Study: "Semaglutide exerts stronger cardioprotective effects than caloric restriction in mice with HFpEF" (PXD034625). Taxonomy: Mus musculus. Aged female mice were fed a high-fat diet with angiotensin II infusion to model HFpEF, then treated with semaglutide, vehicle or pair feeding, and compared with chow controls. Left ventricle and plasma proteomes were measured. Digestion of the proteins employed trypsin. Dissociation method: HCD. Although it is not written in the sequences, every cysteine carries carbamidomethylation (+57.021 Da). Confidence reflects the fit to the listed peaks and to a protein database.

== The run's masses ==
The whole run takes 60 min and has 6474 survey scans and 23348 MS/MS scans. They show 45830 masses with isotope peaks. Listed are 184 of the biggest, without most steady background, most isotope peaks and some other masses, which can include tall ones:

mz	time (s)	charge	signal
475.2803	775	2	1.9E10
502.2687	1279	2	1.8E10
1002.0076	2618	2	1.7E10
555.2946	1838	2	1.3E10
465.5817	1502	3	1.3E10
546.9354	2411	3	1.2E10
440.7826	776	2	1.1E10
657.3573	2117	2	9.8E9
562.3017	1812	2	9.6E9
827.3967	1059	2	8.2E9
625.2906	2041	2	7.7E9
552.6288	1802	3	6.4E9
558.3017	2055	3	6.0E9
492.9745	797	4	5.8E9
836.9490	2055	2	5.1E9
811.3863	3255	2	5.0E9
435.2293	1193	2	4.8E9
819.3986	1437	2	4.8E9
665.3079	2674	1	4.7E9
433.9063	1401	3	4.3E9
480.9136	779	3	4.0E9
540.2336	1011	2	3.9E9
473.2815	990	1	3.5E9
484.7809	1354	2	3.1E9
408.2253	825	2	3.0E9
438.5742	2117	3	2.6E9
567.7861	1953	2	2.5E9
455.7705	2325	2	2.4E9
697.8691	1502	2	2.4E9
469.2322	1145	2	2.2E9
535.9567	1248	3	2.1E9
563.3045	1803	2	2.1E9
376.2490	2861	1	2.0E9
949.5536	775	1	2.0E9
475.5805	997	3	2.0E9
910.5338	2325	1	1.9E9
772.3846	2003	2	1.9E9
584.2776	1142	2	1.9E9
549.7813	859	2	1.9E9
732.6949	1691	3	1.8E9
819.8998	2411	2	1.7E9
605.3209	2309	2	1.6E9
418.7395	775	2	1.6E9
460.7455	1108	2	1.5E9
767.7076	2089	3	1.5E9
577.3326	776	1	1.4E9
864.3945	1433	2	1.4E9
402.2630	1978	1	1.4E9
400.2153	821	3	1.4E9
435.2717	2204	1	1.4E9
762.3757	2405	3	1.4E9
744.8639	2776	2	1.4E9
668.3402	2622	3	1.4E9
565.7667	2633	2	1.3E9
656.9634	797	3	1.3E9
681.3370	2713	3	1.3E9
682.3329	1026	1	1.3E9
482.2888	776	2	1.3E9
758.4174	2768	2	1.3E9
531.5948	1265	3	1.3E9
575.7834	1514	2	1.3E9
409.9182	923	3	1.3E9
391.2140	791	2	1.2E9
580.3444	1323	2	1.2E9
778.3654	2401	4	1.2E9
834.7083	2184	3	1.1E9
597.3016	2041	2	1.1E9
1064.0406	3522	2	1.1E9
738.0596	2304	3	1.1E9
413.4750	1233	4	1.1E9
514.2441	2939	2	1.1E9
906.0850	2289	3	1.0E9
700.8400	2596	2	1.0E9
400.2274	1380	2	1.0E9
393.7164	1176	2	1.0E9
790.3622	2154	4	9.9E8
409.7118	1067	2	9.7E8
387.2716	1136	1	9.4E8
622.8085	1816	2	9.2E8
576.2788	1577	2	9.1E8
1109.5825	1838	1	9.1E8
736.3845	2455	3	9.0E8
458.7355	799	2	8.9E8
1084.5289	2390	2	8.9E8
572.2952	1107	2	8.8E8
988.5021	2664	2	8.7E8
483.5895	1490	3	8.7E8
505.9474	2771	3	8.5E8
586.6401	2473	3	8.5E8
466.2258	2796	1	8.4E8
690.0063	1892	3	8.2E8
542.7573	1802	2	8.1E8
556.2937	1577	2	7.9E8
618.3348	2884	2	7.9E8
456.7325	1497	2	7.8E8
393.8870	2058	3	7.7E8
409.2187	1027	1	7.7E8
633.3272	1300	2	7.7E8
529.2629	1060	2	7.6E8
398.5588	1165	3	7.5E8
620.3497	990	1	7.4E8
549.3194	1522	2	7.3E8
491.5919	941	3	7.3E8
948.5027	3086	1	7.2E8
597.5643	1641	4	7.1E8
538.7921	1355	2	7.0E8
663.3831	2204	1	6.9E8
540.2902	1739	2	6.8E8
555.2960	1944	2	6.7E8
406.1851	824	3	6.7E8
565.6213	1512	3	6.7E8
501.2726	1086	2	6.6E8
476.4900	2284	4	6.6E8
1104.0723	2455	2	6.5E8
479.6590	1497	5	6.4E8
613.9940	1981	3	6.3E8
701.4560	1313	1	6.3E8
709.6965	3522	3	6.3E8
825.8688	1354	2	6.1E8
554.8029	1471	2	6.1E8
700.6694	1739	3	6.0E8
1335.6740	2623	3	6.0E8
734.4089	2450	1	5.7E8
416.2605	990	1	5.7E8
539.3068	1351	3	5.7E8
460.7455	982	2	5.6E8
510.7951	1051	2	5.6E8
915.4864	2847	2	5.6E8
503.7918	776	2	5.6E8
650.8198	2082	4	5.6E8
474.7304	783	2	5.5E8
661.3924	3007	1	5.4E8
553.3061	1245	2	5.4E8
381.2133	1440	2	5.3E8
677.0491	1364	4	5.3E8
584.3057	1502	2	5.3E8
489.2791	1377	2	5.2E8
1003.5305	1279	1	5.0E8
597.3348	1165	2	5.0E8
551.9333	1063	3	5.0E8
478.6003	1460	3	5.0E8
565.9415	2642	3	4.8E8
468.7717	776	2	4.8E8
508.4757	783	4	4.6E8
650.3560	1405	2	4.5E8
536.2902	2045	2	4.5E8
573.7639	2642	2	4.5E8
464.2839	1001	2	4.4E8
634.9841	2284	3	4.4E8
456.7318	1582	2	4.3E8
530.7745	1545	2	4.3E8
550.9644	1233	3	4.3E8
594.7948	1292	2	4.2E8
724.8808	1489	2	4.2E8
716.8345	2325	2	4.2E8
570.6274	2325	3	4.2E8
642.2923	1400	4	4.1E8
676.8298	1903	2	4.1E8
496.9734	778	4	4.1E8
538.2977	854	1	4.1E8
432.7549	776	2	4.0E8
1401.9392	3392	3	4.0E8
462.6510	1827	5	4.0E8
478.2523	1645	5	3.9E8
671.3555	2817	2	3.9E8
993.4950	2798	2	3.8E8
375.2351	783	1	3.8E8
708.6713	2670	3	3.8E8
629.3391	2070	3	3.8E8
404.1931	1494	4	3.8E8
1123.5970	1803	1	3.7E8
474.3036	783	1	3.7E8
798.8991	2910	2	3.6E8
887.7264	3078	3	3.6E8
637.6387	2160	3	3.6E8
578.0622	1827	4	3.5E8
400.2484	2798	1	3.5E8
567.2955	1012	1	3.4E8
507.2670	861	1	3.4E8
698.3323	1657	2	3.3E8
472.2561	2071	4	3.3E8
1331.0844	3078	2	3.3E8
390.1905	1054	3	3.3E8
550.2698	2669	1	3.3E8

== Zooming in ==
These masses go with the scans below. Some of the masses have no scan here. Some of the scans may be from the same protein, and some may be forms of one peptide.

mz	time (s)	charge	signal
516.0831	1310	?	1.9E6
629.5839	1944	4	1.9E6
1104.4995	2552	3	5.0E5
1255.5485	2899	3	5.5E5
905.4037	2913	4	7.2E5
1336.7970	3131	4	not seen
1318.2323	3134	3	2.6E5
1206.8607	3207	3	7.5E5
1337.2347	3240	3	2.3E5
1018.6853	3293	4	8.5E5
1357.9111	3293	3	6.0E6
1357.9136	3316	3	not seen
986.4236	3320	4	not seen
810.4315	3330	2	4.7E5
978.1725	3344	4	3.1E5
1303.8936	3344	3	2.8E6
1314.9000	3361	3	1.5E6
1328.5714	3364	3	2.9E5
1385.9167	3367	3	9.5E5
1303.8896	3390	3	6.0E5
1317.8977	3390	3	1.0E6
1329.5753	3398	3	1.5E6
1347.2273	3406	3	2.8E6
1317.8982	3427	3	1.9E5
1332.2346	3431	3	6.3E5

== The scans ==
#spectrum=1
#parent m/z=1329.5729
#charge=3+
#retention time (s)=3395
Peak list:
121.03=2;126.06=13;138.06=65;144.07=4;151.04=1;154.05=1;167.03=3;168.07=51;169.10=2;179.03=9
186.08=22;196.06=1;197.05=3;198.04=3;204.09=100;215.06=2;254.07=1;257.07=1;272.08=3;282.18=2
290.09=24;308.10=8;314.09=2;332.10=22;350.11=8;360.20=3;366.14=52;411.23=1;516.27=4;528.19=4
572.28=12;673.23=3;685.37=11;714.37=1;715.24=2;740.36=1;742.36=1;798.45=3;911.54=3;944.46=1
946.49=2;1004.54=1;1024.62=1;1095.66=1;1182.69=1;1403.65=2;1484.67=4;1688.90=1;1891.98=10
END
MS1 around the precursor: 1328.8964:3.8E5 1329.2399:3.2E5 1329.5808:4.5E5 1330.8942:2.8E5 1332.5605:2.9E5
Peptide call: YTGNASALLILPDQGR plus an N-glycan near 2296 Da; its composition is open, taking the precursor as the M+2 isotope peak
Confidence in the match: very likely, 90%
From: Serine (or cysteine) peptidase inhibitor, clade A, member 3K (Serpina3k, A0A0R4J0I1)
Fragment matches: 138.06 oxonium HexNAc fragment, 144.07 oxonium HexNAc fragment, 168.07 oxonium HexNAc-2H2O, 186.08 oxonium HexNAc-H2O, 204.09 oxonium HexNAc, 360.20 y3, 366.14 oxonium HexHexNAc, 528.19 oxonium Hex2HexNAc, 572.28 y5, 685.37 y6, 798.45 y7, 911.54 y8, 946.49 Y1 2+, 1004.54 b10, 1024.62 y9, 1095.66 y10, 1182.69 y11, 1688.90 Y0, 1891.98 Y1

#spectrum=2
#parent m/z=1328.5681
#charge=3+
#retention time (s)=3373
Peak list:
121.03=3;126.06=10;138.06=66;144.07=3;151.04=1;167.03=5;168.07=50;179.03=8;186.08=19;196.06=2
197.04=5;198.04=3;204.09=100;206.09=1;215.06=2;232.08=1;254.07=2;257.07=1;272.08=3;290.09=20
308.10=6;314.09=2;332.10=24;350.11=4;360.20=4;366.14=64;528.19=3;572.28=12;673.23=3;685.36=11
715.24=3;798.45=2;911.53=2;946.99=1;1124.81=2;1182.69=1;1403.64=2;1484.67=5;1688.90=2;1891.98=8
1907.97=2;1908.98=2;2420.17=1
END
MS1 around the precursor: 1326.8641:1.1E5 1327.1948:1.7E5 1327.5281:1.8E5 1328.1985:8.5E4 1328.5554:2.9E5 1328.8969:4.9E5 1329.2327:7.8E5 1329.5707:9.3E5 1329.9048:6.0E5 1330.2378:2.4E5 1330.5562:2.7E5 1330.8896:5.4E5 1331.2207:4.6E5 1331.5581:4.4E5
Peptide call: YTGN(HexNAc5Hex6NeuGc1)ASALLILPDQGR
Confidence in the match: very likely, 90%
From: Serine (or cysteine) peptidase inhibitor, clade A, member 3K (Serpina3k, A0A0R4J0I1)
Fragment matches: 138.06 oxonium HexNAc fragment, 144.07 oxonium HexNAc fragment, 168.07 oxonium HexNAc-2H2O, 186.08 oxonium HexNAc-H2O, 204.09 oxonium HexNAc, 290.09 oxonium NeuGc-H2O, 308.10 oxonium NeuGc, 360.20 y3, 366.14 oxonium HexHexNAc, 528.19 oxonium Hex2HexNAc, 572.28 y5, 685.36 y6, 798.45 y7, 911.53 y8, 1182.69 y11, 1688.90 Y0, 1891.98 Y1

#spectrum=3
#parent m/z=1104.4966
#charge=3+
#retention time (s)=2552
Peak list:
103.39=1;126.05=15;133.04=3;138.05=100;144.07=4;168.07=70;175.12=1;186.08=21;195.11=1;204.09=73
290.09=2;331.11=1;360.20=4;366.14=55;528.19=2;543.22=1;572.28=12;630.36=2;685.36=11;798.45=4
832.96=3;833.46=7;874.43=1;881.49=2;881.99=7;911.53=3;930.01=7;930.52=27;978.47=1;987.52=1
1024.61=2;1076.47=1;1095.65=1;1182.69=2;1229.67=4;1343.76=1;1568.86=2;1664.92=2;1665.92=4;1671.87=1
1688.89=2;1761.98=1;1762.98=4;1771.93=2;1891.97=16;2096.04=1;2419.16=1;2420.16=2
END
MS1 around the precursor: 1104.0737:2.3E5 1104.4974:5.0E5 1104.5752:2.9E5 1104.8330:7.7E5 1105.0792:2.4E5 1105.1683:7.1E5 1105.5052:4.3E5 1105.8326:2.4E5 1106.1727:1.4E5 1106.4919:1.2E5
Peptide call: YTGN(HexNAc4Hex5)ASALLILPDQGR
Confidence in the match: very likely, 90%
From: Serine (or cysteine) peptidase inhibitor, clade A, member 3K (Serpina3k, A0A0R4J0I1)
Fragment matches: 138.05 oxonium HexNAc fragment, 144.07 oxonium HexNAc fragment, 168.07 oxonium HexNAc-2H2O, 175.12 y1, 186.08 oxonium HexNAc-H2O, 204.09 oxonium HexNAc, 360.20 y3, 366.14 oxonium HexHexNAc, 528.19 oxonium Hex2HexNAc, 572.28 y5, 685.36 y6, 798.45 y7, 874.43 b9-NH3, 911.53 y8, 987.52 b10-NH3, 1024.61 y9, 1095.65 y10, 1182.69 y11, 1688.89 Y0, 1891.97 Y1, 2419.16 Y4, 2420.16 Y4 isotope

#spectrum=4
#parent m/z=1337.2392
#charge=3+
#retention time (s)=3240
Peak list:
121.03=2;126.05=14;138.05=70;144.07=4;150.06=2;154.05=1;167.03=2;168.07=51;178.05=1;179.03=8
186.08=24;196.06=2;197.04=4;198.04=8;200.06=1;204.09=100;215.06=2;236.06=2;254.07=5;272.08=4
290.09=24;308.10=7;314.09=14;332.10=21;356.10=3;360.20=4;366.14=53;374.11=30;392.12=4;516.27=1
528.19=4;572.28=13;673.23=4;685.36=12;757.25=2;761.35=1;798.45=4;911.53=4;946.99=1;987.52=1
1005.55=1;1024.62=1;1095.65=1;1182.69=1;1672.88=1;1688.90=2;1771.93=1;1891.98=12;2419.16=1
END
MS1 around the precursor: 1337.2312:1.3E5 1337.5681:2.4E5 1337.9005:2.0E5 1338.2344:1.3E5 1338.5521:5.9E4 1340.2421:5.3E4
Peptide call: YTGNASALLILPDQGR plus an N-glycan near 2320 Da; its composition is open, taking the precursor as the M+1 isotope peak
Confidence in the match: very likely, 90%
From: Serine (or cysteine) peptidase inhibitor, clade A, member 3K (Serpina3k, A0A0R4J0I1)
Fragment matches: 138.05 oxonium HexNAc fragment, 144.07 oxonium HexNAc fragment, 168.07 oxonium HexNAc-2H2O, 186.08 oxonium HexNAc-H2O, 204.09 oxonium HexNAc, 360.20 y3, 366.14 oxonium HexHexNAc, 528.19 oxonium Hex2HexNAc, 572.28 y5, 685.36 y6, 761.35 b8-NH3, 798.45 y7, 911.53 y8, 987.52 b10-NH3, 1024.62 y9, 1095.65 y10, 1182.69 y11, 1688.90 Y0, 1891.98 Y1, 2419.16 Y4

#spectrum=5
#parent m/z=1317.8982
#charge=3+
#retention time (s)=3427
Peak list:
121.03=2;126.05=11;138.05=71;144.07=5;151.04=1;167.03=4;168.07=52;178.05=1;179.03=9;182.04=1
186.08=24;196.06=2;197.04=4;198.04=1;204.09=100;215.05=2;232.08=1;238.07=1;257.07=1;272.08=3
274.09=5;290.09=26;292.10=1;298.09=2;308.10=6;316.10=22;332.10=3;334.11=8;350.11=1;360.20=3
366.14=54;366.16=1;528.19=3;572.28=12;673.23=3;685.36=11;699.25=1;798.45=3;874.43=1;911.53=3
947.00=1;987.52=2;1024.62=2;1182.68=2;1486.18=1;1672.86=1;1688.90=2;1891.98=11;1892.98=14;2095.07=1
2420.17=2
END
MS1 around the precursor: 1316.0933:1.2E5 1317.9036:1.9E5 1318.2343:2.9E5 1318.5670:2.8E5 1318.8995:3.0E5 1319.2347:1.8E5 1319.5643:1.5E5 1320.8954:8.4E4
Peptide call: YTGN(HexNAc5Hex4NeuAc1NeuGc1)ASALLILPDQGR isolated at M+1
Confidence in the match: very likely, 90%
From: Serine (or cysteine) peptidase inhibitor, clade A, member 3K (Serpina3k, A0A0R4J0I1)
Fragment matches: 138.05 oxonium HexNAc fragment, 144.07 oxonium HexNAc fragment, 168.07 oxonium HexNAc-2H2O, 186.08 oxonium HexNAc-H2O, 204.09 oxonium HexNAc, 274.09 oxonium NeuAc-H2O, 290.09 oxonium NeuGc-H2O, 292.10 oxonium NeuAc, 308.10 oxonium NeuGc, 360.20 y3, 366.14 oxonium HexHexNAc, 528.19 oxonium Hex2HexNAc, 572.28 y5, 685.36 y6, 798.45 y7, 874.43 b9-NH3, 911.53 y8, 987.52 b10-NH3, 1024.62 y9, 1182.68 y11, 1688.90 Y0, 1891.98 Y1, 1892.98 Y1 isotope, 2095.07 Y2

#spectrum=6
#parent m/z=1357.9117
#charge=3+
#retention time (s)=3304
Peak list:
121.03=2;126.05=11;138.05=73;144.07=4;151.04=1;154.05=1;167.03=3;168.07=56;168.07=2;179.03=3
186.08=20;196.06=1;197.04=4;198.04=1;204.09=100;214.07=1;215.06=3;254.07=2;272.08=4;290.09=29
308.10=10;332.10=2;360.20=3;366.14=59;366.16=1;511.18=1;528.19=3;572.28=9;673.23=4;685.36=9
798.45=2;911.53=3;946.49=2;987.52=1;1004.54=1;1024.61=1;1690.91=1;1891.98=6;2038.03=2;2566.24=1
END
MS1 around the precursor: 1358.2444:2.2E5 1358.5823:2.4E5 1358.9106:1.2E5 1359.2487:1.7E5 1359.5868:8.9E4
Peptide call: YTGN(HexNAc4Hex5Fuc1NeuGc2)ASALLILPDQGR
Confidence in the match: very likely, 90%
From: Serine (or cysteine) peptidase inhibitor, clade A, member 3K (Serpina3k, A0A0R4J0I1)
Fragment matches: 138.05 oxonium HexNAc fragment, 144.07 oxonium HexNAc fragment, 168.07 oxonium HexNAc-2H2O, 186.08 oxonium HexNAc-H2O, 204.09 oxonium HexNAc, 290.09 oxonium NeuGc-H2O, 308.10 oxonium NeuGc, 360.20 y3, 366.14 oxonium HexHexNAc, 528.19 oxonium Hex2HexNAc, 572.28 y5, 685.36 y6, 798.45 y7, 911.53 y8, 946.49 Y1 2+, 987.52 b10-NH3, 1004.54 b10, 1024.61 y9, 1891.98 Y1, 2038.03 Y1+Fuc

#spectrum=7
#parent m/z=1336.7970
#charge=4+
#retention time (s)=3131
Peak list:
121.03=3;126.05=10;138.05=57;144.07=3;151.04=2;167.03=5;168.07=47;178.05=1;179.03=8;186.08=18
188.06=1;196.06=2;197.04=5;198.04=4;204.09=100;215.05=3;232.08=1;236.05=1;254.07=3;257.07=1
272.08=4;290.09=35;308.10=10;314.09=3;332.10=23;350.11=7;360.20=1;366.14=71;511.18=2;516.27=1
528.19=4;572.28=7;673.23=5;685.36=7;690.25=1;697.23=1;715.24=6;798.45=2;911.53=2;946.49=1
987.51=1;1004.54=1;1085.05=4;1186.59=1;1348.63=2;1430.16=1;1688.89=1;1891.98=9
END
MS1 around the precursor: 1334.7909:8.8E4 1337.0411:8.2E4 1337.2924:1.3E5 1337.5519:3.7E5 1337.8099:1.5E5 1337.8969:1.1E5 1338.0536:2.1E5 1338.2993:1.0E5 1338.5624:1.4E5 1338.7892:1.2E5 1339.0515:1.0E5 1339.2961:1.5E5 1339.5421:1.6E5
Peptide call: YTGNASALLILPDQGR carrying about 3654 Da of N-glycan of unsettled composition, taking the precursor as the M+1 isotope peak
Confidence in the match: very likely, 90%
From: Serine (or cysteine) peptidase inhibitor, clade A, member 3K (Serpina3k, A0A0R4J0I1)
Fragment matches: 138.05 oxonium HexNAc fragment, 144.07 oxonium HexNAc fragment, 168.07 oxonium HexNAc-2H2O, 186.08 oxonium HexNAc-H2O, 204.09 oxonium HexNAc, 290.09 oxonium NeuGc-H2O, 308.10 oxonium NeuGc, 360.20 y3, 366.14 oxonium HexHexNAc, 528.19 oxonium Hex2HexNAc, 572.28 y5, 685.36 y6, 798.45 y7, 911.53 y8, 946.49 Y1 2+, 987.51 b10-NH3, 1004.54 b10, 1688.89 Y0, 1891.98 Y1

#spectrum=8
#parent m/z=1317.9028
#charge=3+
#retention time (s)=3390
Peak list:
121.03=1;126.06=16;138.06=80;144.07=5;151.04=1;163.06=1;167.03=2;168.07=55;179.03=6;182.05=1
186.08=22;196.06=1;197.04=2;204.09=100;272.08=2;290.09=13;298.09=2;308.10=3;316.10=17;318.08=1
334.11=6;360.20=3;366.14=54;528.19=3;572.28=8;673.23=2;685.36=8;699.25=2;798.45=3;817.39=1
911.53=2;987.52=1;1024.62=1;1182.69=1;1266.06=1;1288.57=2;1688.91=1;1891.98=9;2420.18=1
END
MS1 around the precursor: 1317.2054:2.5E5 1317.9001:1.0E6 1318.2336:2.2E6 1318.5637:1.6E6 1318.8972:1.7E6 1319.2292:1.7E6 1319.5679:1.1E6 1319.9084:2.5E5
Peptide call: YTGNASALLILPDQGR carrying about 2263 Da of N-glycan of unsettled composition
Confidence in the match: very likely, 90%
From: Serine (or cysteine) peptidase inhibitor, clade A, member 3K (Serpina3k, A0A0R4J0I1)
Fragment matches: 138.06 oxonium HexNAc fragment, 144.07 oxonium HexNAc fragment, 168.07 oxonium HexNAc-2H2O, 186.08 oxonium HexNAc-H2O, 204.09 oxonium HexNAc, 360.20 y3, 366.14 oxonium HexHexNAc, 528.19 oxonium Hex2HexNAc, 572.28 y5, 685.36 y6, 798.45 y7, 911.53 y8, 987.52 b10-NH3, 1024.62 y9, 1182.69 y11, 1688.91 Y0, 1891.98 Y1

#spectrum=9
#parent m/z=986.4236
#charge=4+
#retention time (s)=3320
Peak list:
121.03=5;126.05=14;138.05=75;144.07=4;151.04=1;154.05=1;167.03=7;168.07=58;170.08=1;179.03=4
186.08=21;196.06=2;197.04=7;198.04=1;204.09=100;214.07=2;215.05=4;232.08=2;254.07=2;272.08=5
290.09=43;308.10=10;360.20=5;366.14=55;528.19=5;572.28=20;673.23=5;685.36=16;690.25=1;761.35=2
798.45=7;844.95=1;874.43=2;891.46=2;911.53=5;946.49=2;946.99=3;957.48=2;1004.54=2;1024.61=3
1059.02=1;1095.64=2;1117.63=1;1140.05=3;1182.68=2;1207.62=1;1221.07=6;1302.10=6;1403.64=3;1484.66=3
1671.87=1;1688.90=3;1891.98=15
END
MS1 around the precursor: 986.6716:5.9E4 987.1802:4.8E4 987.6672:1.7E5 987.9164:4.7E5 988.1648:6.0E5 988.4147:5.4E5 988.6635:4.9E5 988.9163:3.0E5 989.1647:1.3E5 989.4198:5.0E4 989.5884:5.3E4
Peptide call: YTGN(HexNAc4Hex7NeuGc1)ASALLILPDQGR
Confidence in the match: very likely, 90%
From: Serine (or cysteine) peptidase inhibitor, clade A, member 3K (Serpina3k, A0A0R4J0I1)
Fragment matches: 138.05 oxonium HexNAc fragment, 144.07 oxonium HexNAc fragment, 168.07 oxonium HexNAc-2H2O, 186.08 oxonium HexNAc-H2O, 204.09 oxonium HexNAc, 290.09 oxonium NeuGc-H2O, 308.10 oxonium NeuGc, 360.20 y3, 366.14 oxonium HexHexNAc, 528.19 oxonium Hex2HexNAc, 572.28 y5, 685.36 y6, 761.35 b8-NH3, 798.45 y7, 844.95 Y0 2+, 874.43 b9-NH3, 891.46 b9, 911.53 y8, 946.49 Y1 2+, 946.99 Y1 2+ isotope, 1004.54 b10, 1024.61 y9, 1095.64 y10, 1117.63 b11, 1182.68 y11, 1688.90 Y0, 1891.98 Y1

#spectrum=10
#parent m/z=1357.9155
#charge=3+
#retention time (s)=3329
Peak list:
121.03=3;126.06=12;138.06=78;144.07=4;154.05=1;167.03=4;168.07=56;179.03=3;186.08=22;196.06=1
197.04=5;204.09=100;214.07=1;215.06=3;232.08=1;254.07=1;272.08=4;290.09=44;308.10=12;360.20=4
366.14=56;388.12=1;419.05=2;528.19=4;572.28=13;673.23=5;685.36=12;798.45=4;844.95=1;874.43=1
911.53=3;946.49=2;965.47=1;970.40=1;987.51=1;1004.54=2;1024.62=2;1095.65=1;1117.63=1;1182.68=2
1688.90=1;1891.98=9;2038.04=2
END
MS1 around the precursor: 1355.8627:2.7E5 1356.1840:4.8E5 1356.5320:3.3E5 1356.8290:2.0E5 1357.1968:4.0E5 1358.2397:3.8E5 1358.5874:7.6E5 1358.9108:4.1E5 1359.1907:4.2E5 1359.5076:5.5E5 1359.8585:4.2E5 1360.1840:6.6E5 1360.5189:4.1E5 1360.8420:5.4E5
Peptide call: YTGN(HexNAc4Hex5Fuc1NeuGc2)ASALLILPDQGR
Confidence in the match: very likely, 90%
From: Serine (or cysteine) peptidase inhibitor, clade A, member 3K (Serpina3k, A0A0R4J0I1)
Fragment matches: 138.06 oxonium HexNAc fragment, 144.07 oxonium HexNAc fragment, 168.07 oxonium HexNAc-2H2O, 186.08 oxonium HexNAc-H2O, 204.09 oxonium HexNAc, 290.09 oxonium NeuGc-H2O, 308.10 oxonium NeuGc, 360.20 y3, 366.14 oxonium HexHexNAc, 528.19 oxonium Hex2HexNAc, 572.28 y5, 685.36 y6, 798.45 y7, 844.95 Y0 2+, 874.43 b9-NH3, 911.53 y8, 946.49 Y1 2+, 987.51 b10-NH3, 1004.54 b10, 1024.62 y9, 1095.65 y10, 1117.63 b11, 1182.68 y11, 1688.90 Y0, 1891.98 Y1, 2038.04 Y1+Fuc

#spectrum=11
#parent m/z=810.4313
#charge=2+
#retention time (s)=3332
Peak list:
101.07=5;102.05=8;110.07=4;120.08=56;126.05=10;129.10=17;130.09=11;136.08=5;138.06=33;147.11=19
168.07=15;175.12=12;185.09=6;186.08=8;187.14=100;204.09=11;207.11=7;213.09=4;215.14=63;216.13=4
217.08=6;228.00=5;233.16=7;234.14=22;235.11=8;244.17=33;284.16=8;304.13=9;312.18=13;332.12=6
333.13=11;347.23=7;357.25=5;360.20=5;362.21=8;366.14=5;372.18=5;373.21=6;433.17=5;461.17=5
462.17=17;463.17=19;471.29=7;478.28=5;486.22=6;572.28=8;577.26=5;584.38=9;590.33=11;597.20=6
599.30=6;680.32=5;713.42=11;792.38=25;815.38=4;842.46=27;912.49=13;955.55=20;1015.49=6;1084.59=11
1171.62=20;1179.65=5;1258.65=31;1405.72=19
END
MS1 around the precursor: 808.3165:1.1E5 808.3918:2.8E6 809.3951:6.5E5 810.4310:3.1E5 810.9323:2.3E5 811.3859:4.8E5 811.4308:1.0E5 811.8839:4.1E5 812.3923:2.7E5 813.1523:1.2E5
Peptide call: TLFSSQ(deam)IEELNLPK
Confidence in the match: near certain, 99%
From: Serine (or cysteine) peptidase inhibitor, clade A, member 3K (Serpina3k, A0A0R4J0I1)
Fragment matches: 102.05 Imm-E, 120.08 Imm-F, 129.10 y1-H2O, 130.09 y1-NH3, 147.11 y1, 187.14 a2, 207.11 internal FS-CO, 215.14 b2, 217.08 internal SQ(deam), 235.11 internal FS, 244.17 y2, 357.25 y3, 362.21 b3, 372.18 internal Q(deam)IE, 471.29 y4, 478.28 y8 2+, 486.22 internal EELN, 584.38 y5, 713.42 y6, 842.46 y7, 955.55 y8, 1084.59 y9, 1171.62 y10, 1258.65 y11, 1405.72 y12

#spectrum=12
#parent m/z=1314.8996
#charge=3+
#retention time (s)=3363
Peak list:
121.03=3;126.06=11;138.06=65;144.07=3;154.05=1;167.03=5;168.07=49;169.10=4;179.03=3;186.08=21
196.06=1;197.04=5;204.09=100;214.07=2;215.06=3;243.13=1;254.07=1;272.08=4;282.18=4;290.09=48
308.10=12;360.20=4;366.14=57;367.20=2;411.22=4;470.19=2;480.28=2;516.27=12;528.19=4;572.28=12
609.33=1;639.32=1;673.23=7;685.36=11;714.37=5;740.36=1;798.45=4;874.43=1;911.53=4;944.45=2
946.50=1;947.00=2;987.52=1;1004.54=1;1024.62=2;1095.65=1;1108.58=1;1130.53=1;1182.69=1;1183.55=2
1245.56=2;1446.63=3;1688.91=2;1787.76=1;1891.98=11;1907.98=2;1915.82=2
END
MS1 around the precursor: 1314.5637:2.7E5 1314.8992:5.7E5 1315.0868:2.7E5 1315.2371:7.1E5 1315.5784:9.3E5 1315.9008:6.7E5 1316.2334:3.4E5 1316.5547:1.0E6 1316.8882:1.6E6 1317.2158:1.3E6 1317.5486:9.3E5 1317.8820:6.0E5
Peptide call: YTGN(HexNAc4Hex7NeuGc1)ASALLILPDQGR
Confidence in the match: very likely, 90%
From: Serine (or cysteine) peptidase inhibitor, clade A, member 3K (Serpina3k, A0A0R4J0I1)
Fragment matches: 138.06 oxonium HexNAc fragment, 144.07 oxonium HexNAc fragment, 168.07 oxonium HexNAc-2H2O, 186.08 oxonium HexNAc-H2O, 204.09 oxonium HexNAc, 290.09 oxonium NeuGc-H2O, 308.10 oxonium NeuGc, 360.20 y3, 366.14 oxonium HexHexNAc, 528.19 oxonium Hex2HexNAc, 572.28 y5, 685.36 y6, 798.45 y7, 874.43 b9-NH3, 911.53 y8, 946.50 Y1 2+, 947.00 Y1 2+ isotope, 987.52 b10-NH3, 1004.54 b10, 1024.62 y9, 1095.65 y10, 1182.69 y11, 1688.91 Y0, 1891.98 Y1

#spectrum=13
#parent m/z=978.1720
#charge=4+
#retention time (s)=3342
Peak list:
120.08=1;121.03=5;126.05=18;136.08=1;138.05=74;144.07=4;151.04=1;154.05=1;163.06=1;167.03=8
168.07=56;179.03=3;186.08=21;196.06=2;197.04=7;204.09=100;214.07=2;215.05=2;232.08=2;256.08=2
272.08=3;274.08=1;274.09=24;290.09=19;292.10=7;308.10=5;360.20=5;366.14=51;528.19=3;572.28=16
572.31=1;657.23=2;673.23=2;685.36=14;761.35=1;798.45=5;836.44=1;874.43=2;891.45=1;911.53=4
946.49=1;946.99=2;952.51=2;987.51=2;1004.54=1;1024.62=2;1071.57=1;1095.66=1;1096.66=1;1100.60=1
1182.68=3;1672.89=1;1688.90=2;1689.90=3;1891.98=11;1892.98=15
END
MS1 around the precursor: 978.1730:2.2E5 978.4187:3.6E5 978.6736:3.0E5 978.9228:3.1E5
Peptide call: YTGN(HexNAc4Hex5NeuAc1NeuGc1)ASALLILPDQGR
Confidence in the match: very likely, 90%
From: Serine (or cysteine) peptidase inhibitor, clade A, member 3K (Serpina3k, A0A0R4J0I1)
Fragment matches: 136.08 Imm-Y, 138.05 oxonium HexNAc fragment, 144.07 oxonium HexNAc fragment, 168.07 oxonium HexNAc-2H2O, 186.08 oxonium HexNAc-H2O, 204.09 oxonium HexNAc, 274.09 oxonium NeuAc-H2O, 290.09 oxonium NeuGc-H2O, 292.10 oxonium NeuAc, 308.10 oxonium NeuGc, 360.20 y3, 366.14 oxonium HexHexNAc, 528.19 oxonium Hex2HexNAc, 572.28 y5, 657.23 oxonium HexHexNAcNeuAc, 685.36 y6, 761.35 b8-NH3, 798.45 y7, 874.43 b9-NH3, 891.45 b9, 911.53 y8, 946.49 Y1 2+, 946.99 Y1 2+ isotope, 987.51 b10-NH3, 1004.54 b10, 1024.62 y9, 1095.66 y10, 1096.66 y10 isotope, 1100.60 b11-NH3, 1182.68 y11, 1688.90 Y0, 1689.90 Y0 isotope, 1891.98 Y1, 1892.98 Y1 isotope

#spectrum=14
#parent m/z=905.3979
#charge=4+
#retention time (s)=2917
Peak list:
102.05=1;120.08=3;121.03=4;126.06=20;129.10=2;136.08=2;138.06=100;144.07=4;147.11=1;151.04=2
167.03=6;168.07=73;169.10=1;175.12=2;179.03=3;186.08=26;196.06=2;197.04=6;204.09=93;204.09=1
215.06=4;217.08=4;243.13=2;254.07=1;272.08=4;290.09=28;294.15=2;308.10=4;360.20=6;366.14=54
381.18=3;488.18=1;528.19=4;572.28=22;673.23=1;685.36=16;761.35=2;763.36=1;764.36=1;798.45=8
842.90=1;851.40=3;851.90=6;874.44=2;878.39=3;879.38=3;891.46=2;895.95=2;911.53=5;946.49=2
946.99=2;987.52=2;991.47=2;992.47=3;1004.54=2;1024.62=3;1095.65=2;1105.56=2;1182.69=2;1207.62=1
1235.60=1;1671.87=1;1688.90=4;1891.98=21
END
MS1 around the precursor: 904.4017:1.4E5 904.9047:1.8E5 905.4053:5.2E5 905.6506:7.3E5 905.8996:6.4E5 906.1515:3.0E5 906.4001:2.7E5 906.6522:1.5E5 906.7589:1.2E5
Peptide call: YTGN(HexNAc4Hex5NeuGc1)ASALLILPDQGR
Confidence in the match: very likely, 90%
From: Serine (or cysteine) peptidase inhibitor, clade A, member 3K (Serpina3k, A0A0R4J0I1)
Fragment matches: 136.08 Imm-Y, 138.06 oxonium HexNAc fragment, 144.07 oxonium HexNAc fragment, 168.07 oxonium HexNAc-2H2O, 175.12 y1, 186.08 oxonium HexNAc-H2O, 204.09 oxonium HexNAc, 290.09 oxonium NeuGc-H2O, 294.15 a3, 308.10 oxonium NeuGc, 360.20 y3, 366.14 oxonium HexHexNAc, 528.19 oxonium Hex2HexNAc, 572.28 y5, 685.36 y6, 761.35 b8-NH3, 798.45 y7, 874.44 b9-NH3, 891.46 b9, 911.53 y8, 946.49 Y1 2+, 946.99 Y1 2+ isotope, 987.52 b10-NH3, 1004.54 b10, 1024.62 y9, 1095.65 y10, 1182.69 y11, 1688.90 Y0, 1891.98 Y1

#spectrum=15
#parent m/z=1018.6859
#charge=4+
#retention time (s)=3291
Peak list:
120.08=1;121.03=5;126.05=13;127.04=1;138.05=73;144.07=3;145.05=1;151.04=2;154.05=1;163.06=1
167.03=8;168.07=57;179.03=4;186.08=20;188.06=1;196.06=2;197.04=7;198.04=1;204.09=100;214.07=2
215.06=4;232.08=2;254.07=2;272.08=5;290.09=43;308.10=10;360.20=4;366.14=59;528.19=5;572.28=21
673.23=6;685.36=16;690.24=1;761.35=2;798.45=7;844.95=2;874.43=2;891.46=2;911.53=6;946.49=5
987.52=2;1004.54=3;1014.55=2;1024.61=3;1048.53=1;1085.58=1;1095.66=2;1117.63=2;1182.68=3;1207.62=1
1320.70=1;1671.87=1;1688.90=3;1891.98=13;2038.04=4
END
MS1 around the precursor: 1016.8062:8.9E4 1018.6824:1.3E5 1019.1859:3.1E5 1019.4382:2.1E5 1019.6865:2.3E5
Peptide call: YTGN(HexNAc4Hex5Fuc1NeuGc2)ASALLILPDQGR
Confidence in the match: very likely, 90%
From: Serine (or cysteine) peptidase inhibitor, clade A, member 3K (Serpina3k, A0A0R4J0I1)
Fragment matches: 138.05 oxonium HexNAc fragment, 144.07 oxonium HexNAc fragment, 168.07 oxonium HexNAc-2H2O, 186.08 oxonium HexNAc-H2O, 204.09 oxonium HexNAc, 290.09 oxonium NeuGc-H2O, 308.10 oxonium NeuGc, 360.20 y3, 366.14 oxonium HexHexNAc, 528.19 oxonium Hex2HexNAc, 572.28 y5, 685.36 y6, 761.35 b8-NH3, 798.45 y7, 844.95 Y0 2+, 874.43 b9-NH3, 891.46 b9, 911.53 y8, 946.49 Y1 2+, 987.52 b10-NH3, 1004.54 b10, 1024.61 y9, 1095.66 y10, 1117.63 b11, 1182.68 y11, 1688.90 Y0, 1891.98 Y1, 2038.04 Y1+Fuc

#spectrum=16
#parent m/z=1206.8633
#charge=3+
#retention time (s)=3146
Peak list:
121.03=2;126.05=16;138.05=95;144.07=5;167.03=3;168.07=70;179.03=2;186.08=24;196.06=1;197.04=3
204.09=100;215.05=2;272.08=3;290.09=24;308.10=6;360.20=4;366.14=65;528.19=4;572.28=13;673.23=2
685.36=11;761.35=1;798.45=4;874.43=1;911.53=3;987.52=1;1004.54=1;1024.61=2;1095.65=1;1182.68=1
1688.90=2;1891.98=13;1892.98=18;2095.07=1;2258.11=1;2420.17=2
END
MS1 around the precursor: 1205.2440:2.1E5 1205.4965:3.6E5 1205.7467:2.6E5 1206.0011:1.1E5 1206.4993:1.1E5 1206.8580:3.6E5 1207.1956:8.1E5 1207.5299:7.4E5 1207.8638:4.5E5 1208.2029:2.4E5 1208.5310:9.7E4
Peptide call: YTGN(HexNAc4Hex5NeuGc1)ASALLILPDQGR
Confidence in the match: very likely, 90%
From: Serine (or cysteine) peptidase inhibitor, clade A, member 3K (Serpina3k, A0A0R4J0I1)
Fragment matches: 138.05 oxonium HexNAc fragment, 144.07 oxonium HexNAc fragment, 168.07 oxonium HexNAc-2H2O, 186.08 oxonium HexNAc-H2O, 204.09 oxonium HexNAc, 290.09 oxonium NeuGc-H2O, 308.10 oxonium NeuGc, 360.20 y3, 366.14 oxonium HexHexNAc, 528.19 oxonium Hex2HexNAc, 572.28 y5, 685.36 y6, 761.35 b8-NH3, 798.45 y7, 874.43 b9-NH3, 911.53 y8, 987.52 b10-NH3, 1004.54 b10, 1024.61 y9, 1095.65 y10, 1182.68 y11, 1688.90 Y0, 1891.98 Y1, 1892.98 Y1 isotope, 2095.07 Y2

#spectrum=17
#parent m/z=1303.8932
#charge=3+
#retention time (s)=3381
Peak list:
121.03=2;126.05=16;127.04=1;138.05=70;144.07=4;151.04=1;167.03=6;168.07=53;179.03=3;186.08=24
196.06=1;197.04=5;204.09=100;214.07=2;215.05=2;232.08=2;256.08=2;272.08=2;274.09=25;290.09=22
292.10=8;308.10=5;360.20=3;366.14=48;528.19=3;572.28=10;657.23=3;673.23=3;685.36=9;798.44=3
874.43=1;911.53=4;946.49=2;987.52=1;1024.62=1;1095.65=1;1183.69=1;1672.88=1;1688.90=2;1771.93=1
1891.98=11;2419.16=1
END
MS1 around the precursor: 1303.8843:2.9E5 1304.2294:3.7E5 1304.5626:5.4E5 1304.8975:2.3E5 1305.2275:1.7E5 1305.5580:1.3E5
Peptide call: YTGN(HexNAc4Hex5NeuAc1NeuGc1)ASALLILPDQGR
Confidence in the match: very likely, 90%
From: Serine (or cysteine) peptidase inhibitor, clade A, member 3K (Serpina3k, A0A0R4J0I1)
Fragment matches: 138.05 oxonium HexNAc fragment, 144.07 oxonium HexNAc fragment, 168.07 oxonium HexNAc-2H2O, 186.08 oxonium HexNAc-H2O, 204.09 oxonium HexNAc, 274.09 oxonium NeuAc-H2O, 290.09 oxonium NeuGc-H2O, 292.10 oxonium NeuAc, 308.10 oxonium NeuGc, 360.20 y3, 366.14 oxonium HexHexNAc, 528.19 oxonium Hex2HexNAc, 572.28 y5, 657.23 oxonium HexHexNAcNeuAc, 685.36 y6, 798.44 y7, 874.43 b9-NH3, 911.53 y8, 946.49 Y1 2+, 987.52 b10-NH3, 1024.62 y9, 1095.65 y10, 1688.90 Y0, 1891.98 Y1, 2419.16 Y4

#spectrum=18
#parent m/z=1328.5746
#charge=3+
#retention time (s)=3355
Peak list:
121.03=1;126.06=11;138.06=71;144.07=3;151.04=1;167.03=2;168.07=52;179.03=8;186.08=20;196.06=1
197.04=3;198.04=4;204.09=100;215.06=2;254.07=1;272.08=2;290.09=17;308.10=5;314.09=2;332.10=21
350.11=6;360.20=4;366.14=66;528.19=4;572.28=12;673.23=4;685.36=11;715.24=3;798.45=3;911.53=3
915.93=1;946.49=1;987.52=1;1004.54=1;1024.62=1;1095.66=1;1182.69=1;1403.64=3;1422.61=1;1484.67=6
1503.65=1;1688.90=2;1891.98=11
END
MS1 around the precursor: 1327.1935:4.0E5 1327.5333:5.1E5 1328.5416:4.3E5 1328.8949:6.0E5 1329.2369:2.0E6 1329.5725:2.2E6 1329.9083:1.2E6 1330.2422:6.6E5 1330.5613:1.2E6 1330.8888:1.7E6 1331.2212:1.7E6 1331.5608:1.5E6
Peptide call: YTGN(HexNAc5Hex6NeuGc1)ASALLILPDQGR
Confidence in the match: very likely, 90%
From: Serine (or cysteine) peptidase inhibitor, clade A, member 3K (Serpina3k, A0A0R4J0I1)
Fragment matches: 138.06 oxonium HexNAc fragment, 144.07 oxonium HexNAc fragment, 168.07 oxonium HexNAc-2H2O, 186.08 oxonium HexNAc-H2O, 204.09 oxonium HexNAc, 290.09 oxonium NeuGc-H2O, 308.10 oxonium NeuGc, 360.20 y3, 366.14 oxonium HexHexNAc, 528.19 oxonium Hex2HexNAc, 572.28 y5, 685.36 y6, 798.45 y7, 911.53 y8, 946.49 Y1 2+, 987.52 b10-NH3, 1004.54 b10, 1024.62 y9, 1095.66 y10, 1182.69 y11, 1688.90 Y0, 1891.98 Y1

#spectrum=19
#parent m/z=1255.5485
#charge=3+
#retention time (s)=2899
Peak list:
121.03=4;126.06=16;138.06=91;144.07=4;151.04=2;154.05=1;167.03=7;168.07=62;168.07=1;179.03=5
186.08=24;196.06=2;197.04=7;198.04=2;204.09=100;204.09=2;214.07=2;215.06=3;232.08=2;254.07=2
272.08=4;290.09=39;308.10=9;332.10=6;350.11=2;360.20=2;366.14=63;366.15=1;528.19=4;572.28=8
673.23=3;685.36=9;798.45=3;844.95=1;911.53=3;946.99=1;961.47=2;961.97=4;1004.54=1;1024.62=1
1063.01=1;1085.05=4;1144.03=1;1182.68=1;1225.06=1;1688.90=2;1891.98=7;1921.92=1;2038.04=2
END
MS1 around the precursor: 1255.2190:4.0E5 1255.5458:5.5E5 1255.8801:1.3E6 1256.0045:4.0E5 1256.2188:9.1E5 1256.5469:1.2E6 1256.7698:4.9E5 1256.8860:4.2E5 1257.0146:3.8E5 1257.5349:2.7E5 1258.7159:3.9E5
Peptide call: YTGN(HexNAc4Hex5Fuc1NeuGc1)ASALLILPDQGR
Confidence in the match: very likely, 90%
From: Serine (or cysteine) peptidase inhibitor, clade A, member 3K (Serpina3k, A0A0R4J0I1)
Fragment matches: 138.06 oxonium HexNAc fragment, 144.07 oxonium HexNAc fragment, 168.07 oxonium HexNAc-2H2O, 186.08 oxonium HexNAc-H2O, 204.09 oxonium HexNAc, 290.09 oxonium NeuGc-H2O, 308.10 oxonium NeuGc, 360.20 y3, 366.14 oxonium HexHexNAc, 528.19 oxonium Hex2HexNAc, 572.28 y5, 685.36 y6, 798.45 y7, 844.95 Y0 2+, 911.53 y8, 1004.54 b10, 1024.62 y9, 1182.68 y11, 1688.90 Y0, 1891.98 Y1, 2038.04 Y1+Fuc

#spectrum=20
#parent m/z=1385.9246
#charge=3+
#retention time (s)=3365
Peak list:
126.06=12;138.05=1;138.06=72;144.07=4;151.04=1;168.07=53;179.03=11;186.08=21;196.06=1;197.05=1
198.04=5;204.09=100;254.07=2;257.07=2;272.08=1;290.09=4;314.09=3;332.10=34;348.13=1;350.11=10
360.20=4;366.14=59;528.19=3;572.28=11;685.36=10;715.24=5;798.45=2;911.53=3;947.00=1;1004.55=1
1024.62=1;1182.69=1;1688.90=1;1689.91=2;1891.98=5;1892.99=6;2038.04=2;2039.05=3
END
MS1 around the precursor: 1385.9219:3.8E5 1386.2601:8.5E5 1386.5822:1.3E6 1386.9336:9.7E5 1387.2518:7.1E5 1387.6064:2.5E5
Peptide call: YTGNASALLILPDQGR with an N-glycan of about 2466 Da, composition not settled, taking the precursor as the M+1 isotope peak
Confidence in the match: very likely, 90%
From: Serine (or cysteine) peptidase inhibitor, clade A, member 3K (Serpina3k, A0A0R4J0I1)
Fragment matches: 138.06 oxonium HexNAc fragment, 144.07 oxonium HexNAc fragment, 168.07 oxonium HexNAc-2H2O, 186.08 oxonium HexNAc-H2O, 204.09 oxonium HexNAc, 360.20 y3, 366.14 oxonium HexHexNAc, 528.19 oxonium Hex2HexNAc, 572.28 y5, 685.36 y6, 798.45 y7, 911.53 y8, 1004.55 b10, 1024.62 y9, 1182.69 y11, 1688.90 Y0, 1689.91 Y0 isotope, 1891.98 Y1, 1892.99 Y1 isotope, 2038.04 Y1+Fuc, 2039.05 Y1+Fuc isotope

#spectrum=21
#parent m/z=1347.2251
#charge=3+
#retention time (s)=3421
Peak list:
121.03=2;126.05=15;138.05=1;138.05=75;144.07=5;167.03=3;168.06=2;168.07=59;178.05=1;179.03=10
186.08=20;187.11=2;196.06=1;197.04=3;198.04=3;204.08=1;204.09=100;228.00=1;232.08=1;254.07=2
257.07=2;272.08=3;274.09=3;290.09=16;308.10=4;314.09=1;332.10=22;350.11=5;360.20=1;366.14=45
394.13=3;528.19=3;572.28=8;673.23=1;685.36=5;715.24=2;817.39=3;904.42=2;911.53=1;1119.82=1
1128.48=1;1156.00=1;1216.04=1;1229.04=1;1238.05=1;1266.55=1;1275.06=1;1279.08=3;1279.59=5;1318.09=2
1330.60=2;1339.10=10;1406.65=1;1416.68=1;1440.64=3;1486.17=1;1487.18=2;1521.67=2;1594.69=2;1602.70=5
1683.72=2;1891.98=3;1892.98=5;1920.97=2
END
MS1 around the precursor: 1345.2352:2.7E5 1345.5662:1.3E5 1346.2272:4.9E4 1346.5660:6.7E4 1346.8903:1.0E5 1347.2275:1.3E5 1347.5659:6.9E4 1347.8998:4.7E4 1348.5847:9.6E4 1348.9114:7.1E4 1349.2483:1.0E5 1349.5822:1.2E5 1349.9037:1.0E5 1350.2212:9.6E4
Peptide call: no peptide assigned

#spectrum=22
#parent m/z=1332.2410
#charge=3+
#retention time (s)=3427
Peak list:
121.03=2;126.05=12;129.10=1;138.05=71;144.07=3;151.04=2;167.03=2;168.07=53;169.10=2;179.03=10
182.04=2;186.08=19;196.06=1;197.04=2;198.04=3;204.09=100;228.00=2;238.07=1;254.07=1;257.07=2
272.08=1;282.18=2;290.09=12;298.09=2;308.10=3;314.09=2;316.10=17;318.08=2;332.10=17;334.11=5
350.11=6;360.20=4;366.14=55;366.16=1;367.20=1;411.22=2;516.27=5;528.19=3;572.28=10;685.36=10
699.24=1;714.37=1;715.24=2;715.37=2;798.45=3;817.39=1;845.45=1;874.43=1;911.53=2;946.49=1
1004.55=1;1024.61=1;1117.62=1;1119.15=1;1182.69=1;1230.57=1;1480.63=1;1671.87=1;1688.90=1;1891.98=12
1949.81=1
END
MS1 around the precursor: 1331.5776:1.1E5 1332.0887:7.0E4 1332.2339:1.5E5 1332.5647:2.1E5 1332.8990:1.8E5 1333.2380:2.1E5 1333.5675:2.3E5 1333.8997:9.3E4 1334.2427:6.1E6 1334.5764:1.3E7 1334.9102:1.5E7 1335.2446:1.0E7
Peptide call: YTGNASALLILPDQGR carrying about 2304 Da of N-glycan of unsettled composition, taking the precursor as the M+2 isotope peak
Confidence in the match: very likely, 90%
From: Serine (or cysteine) peptidase inhibitor, clade A, member 3K (Serpina3k, A0A0R4J0I1)
Fragment matches: 138.05 oxonium HexNAc fragment, 144.07 oxonium HexNAc fragment, 168.07 oxonium HexNAc-2H2O, 186.08 oxonium HexNAc-H2O, 204.09 oxonium HexNAc, 360.20 y3, 366.14 oxonium HexHexNAc, 528.19 oxonium Hex2HexNAc, 572.28 y5, 685.36 y6, 798.45 y7, 874.43 b9-NH3, 911.53 y8, 946.49 Y1 2+, 1004.55 b10, 1024.61 y9, 1117.62 b11, 1182.69 y11, 1688.90 Y0, 1891.98 Y1

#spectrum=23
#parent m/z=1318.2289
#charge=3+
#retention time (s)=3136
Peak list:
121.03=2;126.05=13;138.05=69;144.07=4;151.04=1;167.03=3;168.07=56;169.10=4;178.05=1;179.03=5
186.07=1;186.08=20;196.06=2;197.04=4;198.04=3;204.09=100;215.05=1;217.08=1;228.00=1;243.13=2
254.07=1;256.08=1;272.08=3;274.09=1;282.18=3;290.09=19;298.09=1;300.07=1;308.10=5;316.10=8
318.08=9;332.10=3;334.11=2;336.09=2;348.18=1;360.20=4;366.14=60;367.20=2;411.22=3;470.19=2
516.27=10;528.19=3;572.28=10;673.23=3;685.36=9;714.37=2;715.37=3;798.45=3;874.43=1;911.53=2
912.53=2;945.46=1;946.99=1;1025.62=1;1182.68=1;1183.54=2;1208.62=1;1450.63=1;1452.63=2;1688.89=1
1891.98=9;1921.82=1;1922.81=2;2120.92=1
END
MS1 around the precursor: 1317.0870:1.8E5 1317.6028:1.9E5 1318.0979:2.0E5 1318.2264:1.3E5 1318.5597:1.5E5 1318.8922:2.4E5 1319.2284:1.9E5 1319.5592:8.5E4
Peptide call: YTGNASALLILPDQGR, glycosylated (about 2262 Da of glycan, composition uncertain), taking the precursor as the M+2 isotope peak
Confidence in the match: very likely, 90%
From: Serine (or cysteine) peptidase inhibitor, clade A, member 3K (Serpina3k, A0A0R4J0I1)
Fragment matches: 138.05 oxonium HexNAc fragment, 144.07 oxonium HexNAc fragment, 168.07 oxonium HexNAc-2H2O, 186.08 oxonium HexNAc-H2O, 204.09 oxonium HexNAc, 274.09 oxonium NeuAc-H2O, 290.09 oxonium NeuGc-H2O, 308.10 oxonium NeuGc, 360.20 y3, 366.14 oxonium HexHexNAc, 528.19 oxonium Hex2HexNAc, 572.28 y5, 685.36 y6, 798.45 y7, 874.43 b9-NH3, 911.53 y8, 912.53 y8 isotope, 1182.68 y11, 1688.89 Y0, 1891.98 Y1

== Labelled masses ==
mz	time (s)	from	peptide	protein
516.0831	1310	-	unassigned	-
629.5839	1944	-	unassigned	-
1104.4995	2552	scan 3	YTGN(HexNAc4Hex5)ASALLILPDQGR	Serpina3k
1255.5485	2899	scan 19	YTGN(HexNAc4Hex5Fuc1NeuGc1)ASALLILPDQGR	Serpina3k
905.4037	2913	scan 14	YTGN(HexNAc4Hex5NeuGc1)ASALLILPDQGR	Serpina3k
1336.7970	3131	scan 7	YTGNASALLILPDQGR carrying about 3654 Da of N-glycan of unsettled composition, taking the precursor as the M+1 isotope peak	Serpina3k
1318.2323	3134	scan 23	YTGNASALLILPDQGR, glycosylated (about 2262 Da of glycan, composition uncertain), taking the precursor as the M+2 isotope peak	Serpina3k
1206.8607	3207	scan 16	YTGN(HexNAc4Hex5NeuGc1)ASALLILPDQGR	Serpina3k
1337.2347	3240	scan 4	YTGNASALLILPDQGR plus an N-glycan near 2320 Da; its composition is open, taking the precursor as the M+1 isotope peak	Serpina3k
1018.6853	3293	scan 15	YTGN(HexNAc4Hex5Fuc1NeuGc2)ASALLILPDQGR	Serpina3k
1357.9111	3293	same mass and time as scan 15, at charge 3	YTGN(HexNAc4Hex5Fuc1NeuGc2)ASALLILPDQGR	Serpina3k
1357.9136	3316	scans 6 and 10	YTGN(HexNAc4Hex5Fuc1NeuGc2)ASALLILPDQGR	Serpina3k
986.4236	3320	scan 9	YTGN(HexNAc4Hex7NeuGc1)ASALLILPDQGR	Serpina3k
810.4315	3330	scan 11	TLFSSQ(deam)IEELNLPK	Serpina3k
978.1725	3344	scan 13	YTGN(HexNAc4Hex5NeuAc1NeuGc1)ASALLILPDQGR	Serpina3k
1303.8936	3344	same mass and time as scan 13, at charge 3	YTGN(HexNAc4Hex5NeuAc1NeuGc1)ASALLILPDQGR	Serpina3k
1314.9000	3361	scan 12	YTGN(HexNAc4Hex7NeuGc1)ASALLILPDQGR	Serpina3k
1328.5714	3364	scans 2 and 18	YTGN(HexNAc5Hex6NeuGc1)ASALLILPDQGR	Serpina3k
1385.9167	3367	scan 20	YTGNASALLILPDQGR plus an N-glycan near 2466 Da; its composition is open, taking the precursor as the M+1 isotope peak	Serpina3k
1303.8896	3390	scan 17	YTGN(HexNAc4Hex5NeuAc1NeuGc1)ASALLILPDQGR	Serpina3k
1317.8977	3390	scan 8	YTGNASALLILPDQGR plus an N-glycan near 2263 Da; its composition is open	Serpina3k
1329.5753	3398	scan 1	YTGNASALLILPDQGR carrying about 2296 Da of N-glycan of unsettled composition, taking the precursor as the M+2 isotope peak	Serpina3k
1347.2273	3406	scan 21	unassigned	-
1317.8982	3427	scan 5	YTGN(HexNAc5Hex4NeuAc1NeuGc1)ASALLILPDQGR isolated at M+1	Serpina3k
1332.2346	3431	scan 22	YTGNASALLILPDQGR with an N-glycan of about 2304 Da, composition not settled, taking the precursor as the M+2 isotope peak	Serpina3k

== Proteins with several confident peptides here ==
- Scans 1, 2, 3, 4, 5, 6, 7, 8, 9, 10, 11, 12, 13, 14, 15, 16, 17, 18, 19, 20, 22 and 23: 2 peptides of Serine (or cysteine) peptidase inhibitor, clade A, member 3K (Serpina3k, A0A0R4J0I1). These scans cover residues 267-282 and 301-314 of its 418 residues.